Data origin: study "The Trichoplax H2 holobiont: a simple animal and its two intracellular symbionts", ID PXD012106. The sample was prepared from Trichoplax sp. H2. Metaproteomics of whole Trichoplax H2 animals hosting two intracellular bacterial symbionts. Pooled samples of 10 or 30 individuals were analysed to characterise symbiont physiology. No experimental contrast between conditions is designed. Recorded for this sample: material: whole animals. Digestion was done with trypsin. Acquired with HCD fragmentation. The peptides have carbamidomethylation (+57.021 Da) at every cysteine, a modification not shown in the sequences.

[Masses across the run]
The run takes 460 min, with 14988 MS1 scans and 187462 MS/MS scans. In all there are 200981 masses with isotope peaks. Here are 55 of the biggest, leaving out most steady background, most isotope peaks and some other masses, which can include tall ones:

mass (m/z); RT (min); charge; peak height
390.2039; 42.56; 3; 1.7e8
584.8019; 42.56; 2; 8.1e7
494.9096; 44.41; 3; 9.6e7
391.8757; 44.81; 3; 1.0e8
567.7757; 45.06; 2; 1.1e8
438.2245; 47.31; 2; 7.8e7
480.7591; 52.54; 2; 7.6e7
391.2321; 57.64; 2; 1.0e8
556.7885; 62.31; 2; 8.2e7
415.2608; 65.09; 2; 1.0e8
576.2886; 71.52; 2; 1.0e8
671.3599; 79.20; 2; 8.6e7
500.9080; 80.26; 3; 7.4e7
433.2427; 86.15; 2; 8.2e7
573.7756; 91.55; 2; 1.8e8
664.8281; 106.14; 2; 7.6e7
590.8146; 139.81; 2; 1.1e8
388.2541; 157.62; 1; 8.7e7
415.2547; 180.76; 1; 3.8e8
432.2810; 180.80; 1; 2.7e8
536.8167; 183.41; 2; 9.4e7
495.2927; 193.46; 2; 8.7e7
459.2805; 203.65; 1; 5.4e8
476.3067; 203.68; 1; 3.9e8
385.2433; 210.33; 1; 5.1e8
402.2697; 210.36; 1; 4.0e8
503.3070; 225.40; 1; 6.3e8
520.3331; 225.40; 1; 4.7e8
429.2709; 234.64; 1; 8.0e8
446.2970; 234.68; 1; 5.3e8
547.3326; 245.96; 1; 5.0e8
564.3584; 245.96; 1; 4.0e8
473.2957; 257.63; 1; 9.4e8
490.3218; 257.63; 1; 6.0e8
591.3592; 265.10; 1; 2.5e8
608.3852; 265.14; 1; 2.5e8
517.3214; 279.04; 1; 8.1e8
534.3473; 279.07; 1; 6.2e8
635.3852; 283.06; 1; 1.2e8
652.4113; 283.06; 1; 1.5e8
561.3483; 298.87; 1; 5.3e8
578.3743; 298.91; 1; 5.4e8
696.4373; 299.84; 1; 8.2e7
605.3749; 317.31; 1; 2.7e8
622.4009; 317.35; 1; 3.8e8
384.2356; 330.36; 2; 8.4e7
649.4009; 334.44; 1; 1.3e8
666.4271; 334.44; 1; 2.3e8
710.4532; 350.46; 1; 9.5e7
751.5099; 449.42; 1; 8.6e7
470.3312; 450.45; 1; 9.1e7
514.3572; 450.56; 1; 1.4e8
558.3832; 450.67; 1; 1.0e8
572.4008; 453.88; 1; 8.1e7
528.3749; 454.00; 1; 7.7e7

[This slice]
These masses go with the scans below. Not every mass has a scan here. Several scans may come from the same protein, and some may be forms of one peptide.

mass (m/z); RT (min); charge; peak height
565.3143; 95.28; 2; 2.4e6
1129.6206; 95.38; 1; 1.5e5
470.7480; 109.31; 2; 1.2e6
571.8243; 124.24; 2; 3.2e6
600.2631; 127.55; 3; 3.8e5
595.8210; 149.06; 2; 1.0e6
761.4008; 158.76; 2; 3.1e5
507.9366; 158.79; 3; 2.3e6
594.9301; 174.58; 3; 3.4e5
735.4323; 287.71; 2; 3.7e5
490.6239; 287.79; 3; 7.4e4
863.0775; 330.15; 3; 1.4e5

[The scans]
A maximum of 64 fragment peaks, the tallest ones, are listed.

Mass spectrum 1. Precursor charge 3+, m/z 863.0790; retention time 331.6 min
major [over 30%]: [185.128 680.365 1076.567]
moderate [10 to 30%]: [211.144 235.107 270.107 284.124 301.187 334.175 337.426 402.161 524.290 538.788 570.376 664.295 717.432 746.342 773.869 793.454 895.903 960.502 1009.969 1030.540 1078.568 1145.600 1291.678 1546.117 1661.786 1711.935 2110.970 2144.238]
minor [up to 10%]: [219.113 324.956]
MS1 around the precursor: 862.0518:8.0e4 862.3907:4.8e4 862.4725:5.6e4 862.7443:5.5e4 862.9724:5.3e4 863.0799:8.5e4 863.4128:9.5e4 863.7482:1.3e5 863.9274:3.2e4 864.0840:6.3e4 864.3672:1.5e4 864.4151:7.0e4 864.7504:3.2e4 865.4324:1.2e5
Ion assignments: y4 (524.290) | y6 +GV (680.365) | y7 +L (793.454) | y10 +PAD (1076.567) | y10^2 (538.788) | b4 (402.161) | b6 +YV (664.295) | y16-H2O (1661.786) | b7-NH3 (746.342) | int(PAD) (284.124)
Proposed peptide: DANTYVVGSCGADSIPADLGVTFTR as its M+1 isotope
Estimated probability: 90%

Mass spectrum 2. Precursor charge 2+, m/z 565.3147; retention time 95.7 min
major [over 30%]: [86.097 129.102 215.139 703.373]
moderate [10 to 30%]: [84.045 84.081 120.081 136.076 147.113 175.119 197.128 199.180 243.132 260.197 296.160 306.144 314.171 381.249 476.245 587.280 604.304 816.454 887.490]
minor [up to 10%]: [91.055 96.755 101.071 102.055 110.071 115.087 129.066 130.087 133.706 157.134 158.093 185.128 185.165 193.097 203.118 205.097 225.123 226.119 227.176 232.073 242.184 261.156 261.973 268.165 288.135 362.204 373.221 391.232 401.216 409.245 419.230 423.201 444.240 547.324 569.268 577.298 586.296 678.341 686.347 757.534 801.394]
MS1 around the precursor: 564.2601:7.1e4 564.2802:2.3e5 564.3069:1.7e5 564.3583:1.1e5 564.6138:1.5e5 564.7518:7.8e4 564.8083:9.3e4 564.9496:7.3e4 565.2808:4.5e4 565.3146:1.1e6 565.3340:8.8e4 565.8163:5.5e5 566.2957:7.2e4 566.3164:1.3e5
Ion assignments: y1 +K (147.113) | y2 +N (261.156) | y3 +T (362.204) | y4 +N (476.245) | y5 +Q (604.304) | y6 +V (703.373) | y7 +L (816.454) | y8 +A (887.490) | b2 +EL (243.132) | b3 +A (314.171) | y1-H2O (129.102) | y1-NH3 (130.087) | y5-H2O (586.296) | y5-NH3 (587.280) | y6-NH3 (686.347) | b2-H2O (225.123) | b3-H2O (296.160) | b4-H2O (409.245) | a1 (102.055) | a2 (215.139) | int(LA-CO) (157.134) | int(LA) (185.128) | immonium E-H2O (84.045) | immonium K-NH3 (84.081) | immonium L/I (86.097) | immonium Q (101.071)
Proposed peptide: ELALVQNTNK
Estimated probability: 99%

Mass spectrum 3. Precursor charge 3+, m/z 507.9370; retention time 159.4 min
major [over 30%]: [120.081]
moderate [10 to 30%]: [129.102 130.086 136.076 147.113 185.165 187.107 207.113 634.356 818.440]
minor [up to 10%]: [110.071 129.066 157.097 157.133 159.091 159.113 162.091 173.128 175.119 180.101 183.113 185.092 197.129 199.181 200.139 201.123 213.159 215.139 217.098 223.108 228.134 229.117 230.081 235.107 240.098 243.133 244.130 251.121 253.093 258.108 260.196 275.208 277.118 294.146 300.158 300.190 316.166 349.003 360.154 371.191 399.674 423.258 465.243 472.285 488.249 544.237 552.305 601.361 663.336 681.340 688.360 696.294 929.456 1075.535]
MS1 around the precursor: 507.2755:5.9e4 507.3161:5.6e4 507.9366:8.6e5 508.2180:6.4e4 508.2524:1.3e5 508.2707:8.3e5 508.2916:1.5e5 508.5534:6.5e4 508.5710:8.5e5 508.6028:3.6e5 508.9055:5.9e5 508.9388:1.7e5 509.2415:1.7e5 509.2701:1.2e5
Ion assignments: y1 +K (147.113) | y2 +K (275.208) | y5 +PFD (634.356) | y7 +PS (818.440) | y9 +EQ (1075.535) | b2 +FS (235.107) | y1-H2O (129.102) | y1-NH3 (130.086) | y3-NH3^2 (187.107) | y8-NH3^2 (465.243) | b2-H2O (217.098) | b3-H2O (316.166) | a2 (207.113) | int(PS-CO) (157.097) | int(PS) (185.092) | int(VI-CO) (185.165) | int(VI) (213.159) | int(IE-CO) (215.139) | int(EQ-H2O) (240.098) | int(IE) (243.133) | int(DK) (244.130) | int(EQ) (258.108) | int(SVI) (300.190) | int(PFD) (360.154) | int(IEQ) (371.191) | int(PFDK) (488.249) | int(PSPFD) (544.237) | immonium F (120.081)
Proposed peptide: FSVIEQPSPFDKK
Estimated probability: 99%
Likely co-fragmented peptide: LDHSENFEEYLK [z=3] - b2 (229.117) | y2 (260.196) | y3 (423.258) | y4 (552.305) | y5 (681.340) | b6 (696.294)

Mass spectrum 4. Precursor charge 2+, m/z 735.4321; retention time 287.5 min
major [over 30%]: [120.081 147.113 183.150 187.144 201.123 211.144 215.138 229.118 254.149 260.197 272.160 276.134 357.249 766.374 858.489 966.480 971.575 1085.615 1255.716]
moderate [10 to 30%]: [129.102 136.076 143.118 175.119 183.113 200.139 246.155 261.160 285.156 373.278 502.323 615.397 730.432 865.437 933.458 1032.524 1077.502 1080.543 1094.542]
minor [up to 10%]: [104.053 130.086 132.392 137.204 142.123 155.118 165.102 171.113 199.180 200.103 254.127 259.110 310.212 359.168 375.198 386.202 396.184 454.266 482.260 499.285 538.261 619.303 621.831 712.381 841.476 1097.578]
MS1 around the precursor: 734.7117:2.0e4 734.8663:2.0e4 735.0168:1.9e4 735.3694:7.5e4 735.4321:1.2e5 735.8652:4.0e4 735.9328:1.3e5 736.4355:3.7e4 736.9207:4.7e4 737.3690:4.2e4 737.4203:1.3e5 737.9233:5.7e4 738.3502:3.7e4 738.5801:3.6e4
Ion assignments: y1 +K (147.113) | y2 +I (260.197) | y3 +I (373.278) | y4 +E (502.323) | y5 +I (615.397) | y6 +D (730.432) | y7 +Q (858.489) | y8 +L (971.575) | y9 +N (1085.615) | y11 +GI (1255.716) | b2 +IT (215.138) | b3 +G (272.160) | b5 +IN (499.285) | b10 (1097.578) | y1-H2O (129.102) | y1-NH3 (130.086) | b3-H2O (254.149) | b5-NH3 (482.260) | b10-NH3 (1080.543) | a2 (187.144) | int(GI-CO) (143.118) | int(GI) (171.113) | int(GIN) (285.156) | int(TGIN) (386.202)
Proposed peptide: ITGINLQDIEIIK
Estimated probability: 99%
Likely co-fragmented peptide: DLFQTVDLYEAR [z=2] - y1 (175.119) | b2 (229.118) | y2 (246.155) | y3 (375.198) | y4 (538.261) | y6 (766.374) | y7 (865.437) | y8 (966.480) | y9 (1094.542)

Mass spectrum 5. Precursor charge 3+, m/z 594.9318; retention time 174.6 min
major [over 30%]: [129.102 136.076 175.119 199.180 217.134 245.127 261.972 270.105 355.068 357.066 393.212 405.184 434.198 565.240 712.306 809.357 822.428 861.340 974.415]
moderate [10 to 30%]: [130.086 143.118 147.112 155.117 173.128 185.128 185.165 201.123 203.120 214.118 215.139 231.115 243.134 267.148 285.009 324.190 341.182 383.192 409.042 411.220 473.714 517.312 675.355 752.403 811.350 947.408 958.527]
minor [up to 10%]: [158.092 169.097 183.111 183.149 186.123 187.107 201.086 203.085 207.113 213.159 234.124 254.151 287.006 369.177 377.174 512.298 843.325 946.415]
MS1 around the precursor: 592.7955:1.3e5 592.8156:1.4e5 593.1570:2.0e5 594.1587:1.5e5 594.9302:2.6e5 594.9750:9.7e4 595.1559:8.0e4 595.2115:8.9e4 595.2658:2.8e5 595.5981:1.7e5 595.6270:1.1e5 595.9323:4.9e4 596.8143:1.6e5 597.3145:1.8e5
Ion assignments: y1 +R (175.119) | y3 +SD (377.174) | y4 +G (434.198) | y5 +M (565.240) | y6 +F (712.306) | y7 +P (809.357) | y7^2 (405.184) | b8 (861.340) | b9 +I (974.415) | y1-NH3 (158.092) | b8-H2O (843.325) | immonium Y (136.076)
Proposed peptide: SEETHGYGIPFMGSDR
Estimated probability: 90%

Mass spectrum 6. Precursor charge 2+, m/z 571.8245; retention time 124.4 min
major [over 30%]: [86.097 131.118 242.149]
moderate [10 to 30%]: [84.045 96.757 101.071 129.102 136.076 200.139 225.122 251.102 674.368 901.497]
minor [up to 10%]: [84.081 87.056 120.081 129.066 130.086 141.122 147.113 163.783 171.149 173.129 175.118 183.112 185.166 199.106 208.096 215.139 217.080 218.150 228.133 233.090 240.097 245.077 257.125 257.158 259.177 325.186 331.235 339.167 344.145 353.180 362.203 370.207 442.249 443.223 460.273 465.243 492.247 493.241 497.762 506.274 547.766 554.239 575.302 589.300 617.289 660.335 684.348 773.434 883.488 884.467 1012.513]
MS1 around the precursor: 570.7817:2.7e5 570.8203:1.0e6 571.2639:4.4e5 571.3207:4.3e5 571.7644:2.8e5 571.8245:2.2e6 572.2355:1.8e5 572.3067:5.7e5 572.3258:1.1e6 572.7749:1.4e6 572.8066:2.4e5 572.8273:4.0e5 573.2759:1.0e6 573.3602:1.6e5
Ion assignments: y1 +K (147.113) | y2 +A (218.150) | y3 +I (331.235) | y4 +E (460.273) | y5 +D (575.302) | y6 +V (674.368) | y7 +V (773.434) | y8 +Q (901.497) | b2 +LQ (242.149) | b3 +Q (370.207) | y1-H2O (129.102) | y1-NH3 (130.086) | y2-H2O (200.139) | y8-H2O (883.488) | y8-NH3 (884.467) | y8-H2O^2 (442.249) | y9-H2O^2 (506.274) | b2-NH3 (225.122) | b3-NH3 (353.180) | int(DE-CO) (217.080) | int(QV) (228.133) | int(DE) (245.077) | int(QQ) (257.125) | int(VDE) (344.145) | immonium E-H2O (84.045) | immonium K-NH3 (84.081) | immonium L/I (86.097) | immonium Q (101.071)
Proposed peptide: LQQVVDEIAK
Estimated probability: 99%

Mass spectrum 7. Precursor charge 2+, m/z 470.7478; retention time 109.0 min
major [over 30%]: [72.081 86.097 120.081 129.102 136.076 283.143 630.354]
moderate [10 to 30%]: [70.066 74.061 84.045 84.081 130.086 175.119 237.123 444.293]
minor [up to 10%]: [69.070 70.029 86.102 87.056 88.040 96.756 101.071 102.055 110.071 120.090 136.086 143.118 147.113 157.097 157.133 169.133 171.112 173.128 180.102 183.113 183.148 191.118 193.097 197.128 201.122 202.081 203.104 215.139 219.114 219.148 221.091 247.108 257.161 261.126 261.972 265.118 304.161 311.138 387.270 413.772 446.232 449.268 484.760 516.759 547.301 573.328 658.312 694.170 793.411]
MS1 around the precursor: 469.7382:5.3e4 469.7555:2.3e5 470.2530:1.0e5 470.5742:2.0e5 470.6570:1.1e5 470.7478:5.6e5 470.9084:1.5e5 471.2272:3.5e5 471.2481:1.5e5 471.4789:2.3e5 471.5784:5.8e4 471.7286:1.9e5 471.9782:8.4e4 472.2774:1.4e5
Ion assignments: y1 +R (175.119) | y4 +AVV (444.293) | y5 +E (573.328) | y6 +G (630.354) | y7 +Y (793.411) | b2 +FY (311.138) | y2-NH3 (257.161) | a2 (283.143) | int(AV-CO) (143.118) | int(AV) (171.112) | int(YG-CO) (193.097) | int(YG) (221.091) | immonium V (72.081) | immonium E-H2O (84.045) | immonium E (102.055) | immonium F (120.081) | immonium Y (136.076)
Proposed peptide: FYGEAVVR
Estimated probability: 99%

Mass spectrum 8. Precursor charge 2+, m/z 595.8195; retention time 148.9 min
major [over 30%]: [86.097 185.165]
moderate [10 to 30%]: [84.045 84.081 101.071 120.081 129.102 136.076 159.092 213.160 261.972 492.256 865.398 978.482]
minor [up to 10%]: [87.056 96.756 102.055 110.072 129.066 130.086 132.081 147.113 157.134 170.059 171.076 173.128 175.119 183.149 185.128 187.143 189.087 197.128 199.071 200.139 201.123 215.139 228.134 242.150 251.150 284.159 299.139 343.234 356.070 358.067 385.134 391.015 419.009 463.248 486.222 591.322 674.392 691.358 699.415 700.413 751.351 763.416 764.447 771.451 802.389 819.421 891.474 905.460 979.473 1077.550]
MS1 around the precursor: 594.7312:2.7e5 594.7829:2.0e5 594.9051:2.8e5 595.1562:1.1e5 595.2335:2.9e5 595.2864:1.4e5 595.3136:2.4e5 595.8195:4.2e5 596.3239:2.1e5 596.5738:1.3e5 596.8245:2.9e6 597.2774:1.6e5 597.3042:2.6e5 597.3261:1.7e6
Ion assignments: y1 +R (175.119) | y4 +GPY (492.256) | y5 +V (591.322) | y6 +C (751.351) | y7 +N (865.398) | y8 +L (978.482) | y9 +V (1077.550) | b2 +IV (213.160) | a2 (185.165) | int(LN-CO) (200.139) | int(LN) (228.134) | immonium L/I (86.097) | immonium N (87.056) | immonium Y (136.076)
Proposed peptide: IVLNCVGPYR
Estimated probability: 99%

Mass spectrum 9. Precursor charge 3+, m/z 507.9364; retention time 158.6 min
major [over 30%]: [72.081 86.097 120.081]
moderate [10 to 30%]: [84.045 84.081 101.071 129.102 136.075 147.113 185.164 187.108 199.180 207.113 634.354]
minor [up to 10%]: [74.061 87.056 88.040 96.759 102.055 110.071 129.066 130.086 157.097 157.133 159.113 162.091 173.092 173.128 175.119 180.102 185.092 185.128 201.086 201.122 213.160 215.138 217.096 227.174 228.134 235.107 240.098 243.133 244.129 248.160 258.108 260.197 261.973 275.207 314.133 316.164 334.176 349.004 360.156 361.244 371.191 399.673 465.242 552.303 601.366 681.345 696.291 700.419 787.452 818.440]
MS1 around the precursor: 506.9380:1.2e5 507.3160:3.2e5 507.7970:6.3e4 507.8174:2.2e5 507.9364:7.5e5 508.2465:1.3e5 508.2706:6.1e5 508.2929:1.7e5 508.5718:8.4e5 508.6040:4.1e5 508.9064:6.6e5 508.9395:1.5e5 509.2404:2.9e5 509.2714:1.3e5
The same precursor as scan 3. The peaks in common include that scan's b2, y1, y2, y5 and y7.
Ion assignments: y1 +K (147.113) | y1^2 (74.061) | y2 +K (275.207) | y5 +PFD (634.354) | y7 +PS (818.440) | b2 +FS (235.107) | b3 +V (334.176) | y1-H2O (129.102) | y1-NH3 (130.086) | y3-NH3^2 (187.108) | y8-NH3^2 (465.242) | b2-H2O (217.096) | b3-H2O (316.164) | a2 (207.113) | int(PS-CO) (157.097) | int(PS) (185.092) | int(VI-CO) (185.164) | int(VI) (213.160) | int(IE-CO) (215.138) | int(EQ-H2O) (240.098) | int(IE) (243.133) | int(DK) (244.129) | int(EQ) (258.108) | int(PFD) (360.156) | int(IEQ) (371.191) | immonium V (72.081) | immonium E-H2O (84.045) | immonium K-NH3 (84.081) | immonium L/I (86.097) | immonium D (88.040) | immonium Q (101.071) | immonium E (102.055) | immonium F (120.081)
Proposed peptide: FSVIEQPSPFDKK
Estimated probability: 99%

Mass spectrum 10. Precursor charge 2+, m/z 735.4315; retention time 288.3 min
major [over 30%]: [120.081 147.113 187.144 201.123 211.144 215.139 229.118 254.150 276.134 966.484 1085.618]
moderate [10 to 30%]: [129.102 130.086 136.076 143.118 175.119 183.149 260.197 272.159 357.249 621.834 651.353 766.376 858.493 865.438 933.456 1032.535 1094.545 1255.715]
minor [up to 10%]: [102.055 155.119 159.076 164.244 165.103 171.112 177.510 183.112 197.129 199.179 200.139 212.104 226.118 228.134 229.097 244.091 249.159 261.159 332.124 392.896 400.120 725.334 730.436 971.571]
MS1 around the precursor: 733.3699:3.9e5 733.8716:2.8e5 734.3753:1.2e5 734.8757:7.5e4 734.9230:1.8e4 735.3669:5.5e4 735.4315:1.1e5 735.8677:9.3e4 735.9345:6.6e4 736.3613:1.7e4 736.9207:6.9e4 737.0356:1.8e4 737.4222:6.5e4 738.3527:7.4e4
The same precursor as scan 4. Shared peaks include scan 4's b3, y1, y2, y6, y7, y8, y9 and y11.
Ion assignments: y1 +K (147.113) | y2 +I (260.197) | y6 (730.436) | y7 +Q (858.493) | y8 +L (971.571) | y9 +N (1085.618) | y11 +GI (1255.715) | b2 +IT (215.139) | b3 +G (272.159) | y1-H2O (129.102) | y1-NH3 (130.086) | b2-H2O (197.129) | b3-H2O (254.150) | a2 (187.144) | immonium E (102.055)
Proposed peptide: ITGINLQDIEIIK
Estimated probability: 99%
Likely co-fragmented peptide: DLFQTVDLYEAR [z=2] - y1 (175.119) | b2 (229.118) | y6 (766.376) | y7 (865.438) | y8 (966.484) | y9 (1094.545)

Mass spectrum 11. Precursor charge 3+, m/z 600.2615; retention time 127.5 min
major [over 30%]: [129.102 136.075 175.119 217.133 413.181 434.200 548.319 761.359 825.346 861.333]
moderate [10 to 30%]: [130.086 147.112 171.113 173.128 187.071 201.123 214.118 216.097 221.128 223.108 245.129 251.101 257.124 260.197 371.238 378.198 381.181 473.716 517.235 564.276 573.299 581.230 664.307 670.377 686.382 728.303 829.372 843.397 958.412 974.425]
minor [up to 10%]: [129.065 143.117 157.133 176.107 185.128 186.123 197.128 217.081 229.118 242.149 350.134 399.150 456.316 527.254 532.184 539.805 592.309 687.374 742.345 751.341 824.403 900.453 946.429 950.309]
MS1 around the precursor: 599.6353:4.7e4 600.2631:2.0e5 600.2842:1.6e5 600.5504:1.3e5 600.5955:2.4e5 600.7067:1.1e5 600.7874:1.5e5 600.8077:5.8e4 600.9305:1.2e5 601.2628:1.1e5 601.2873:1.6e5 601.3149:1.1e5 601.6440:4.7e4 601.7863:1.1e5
Relative to scan 5, the neutral mass is about 15.99 Da heavier. Shared peaks include scan 5's b8, b9, y1 and y4. Shifted by that mass, divided by the ion's charge: scan 5's y5 to 581.230, y6 to 728.303, y7 to 825.346, y7^2 to 413.181.
Ion assignments: y1 +R (175.119) | y4 +GSD (434.200) | y5 +M(ox) (581.230) | y6 +F (728.303) | y7 +P (825.346) | y7^2 (413.181) | b2 +SE (217.081) | b8 (861.333) | b9 +I (974.425) | y5-CH4SO (517.235) | y6-CH4SO (664.307) | y7-CH4SO (761.359) | y7-CH4SO^2 (381.181) | a9 (946.429) | immonium Y (136.075)
Proposed peptide: SEETHGYGIPFM(ox)GSDR
Estimated probability: 90%

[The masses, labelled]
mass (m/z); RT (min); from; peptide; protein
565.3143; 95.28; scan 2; ELALVQNTNK; Saccharopine dehydrogenase NADP binding domain-containing protein (B3RVT4)
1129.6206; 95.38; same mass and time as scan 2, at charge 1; ELALVQNTNK; Saccharopine dehydrogenase NADP binding domain-containing protein (B3RVT4)
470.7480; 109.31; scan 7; FYGEAVVR; Saccharopine dehydrogenase NADP binding domain-containing protein (B3RVT4)
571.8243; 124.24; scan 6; LQQVVDEIAK; Saccharopine dehydrogenase NADP binding domain-containing protein (B3RVT4)
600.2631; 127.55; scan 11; SEETHGYGIPFM(ox)GSDR; Saccharopine dehydrogenase NADP binding domain-containing protein (B3RVT4)
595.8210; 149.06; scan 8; IVLNCVGPYR; Saccharopine dehydrogenase NADP binding domain-containing protein (B3RVT4)
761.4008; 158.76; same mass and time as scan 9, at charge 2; FSVIEQPSPFDKK; Saccharopine dehydrogenase NADP binding domain-containing protein (B3RVT4)
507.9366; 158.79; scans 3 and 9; FSVIEQPSPFDKK; Saccharopine dehydrogenase NADP binding domain-containing protein (B3RVT4)
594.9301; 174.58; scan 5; SEETHGYGIPFMGSDR; Saccharopine dehydrogenase NADP binding domain-containing protein (B3RVT4)
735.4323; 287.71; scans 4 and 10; ITGINLQDIEIIK; Saccharopine dehydrogenase NADP binding domain-containing protein (B3RVT4)
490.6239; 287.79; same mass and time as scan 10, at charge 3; ITGINLQDIEIIK; Saccharopine dehydrogenase NADP binding domain-containing protein (B3RVT4)
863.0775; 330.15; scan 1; DANTYVVGSCGADSIPADLGVTFTR as its M+1 isotope; Saccharopine dehydrogenase NADP binding domain-containing protein (B3RVT4)

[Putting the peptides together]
- Scans 1, 2, 3, 4, 5, 6, 7, 8, 9, 10 and 11: 8 peptides of Saccharopine dehydrogenase NADP binding domain-containing protein (TRIADDRAFT_63283, B3RVT4, Trichoplax adhaerens). These scans cover residues 25-34, 50-72, 90-107, 139-163, 234-249 and 418-430 of its 432 residues.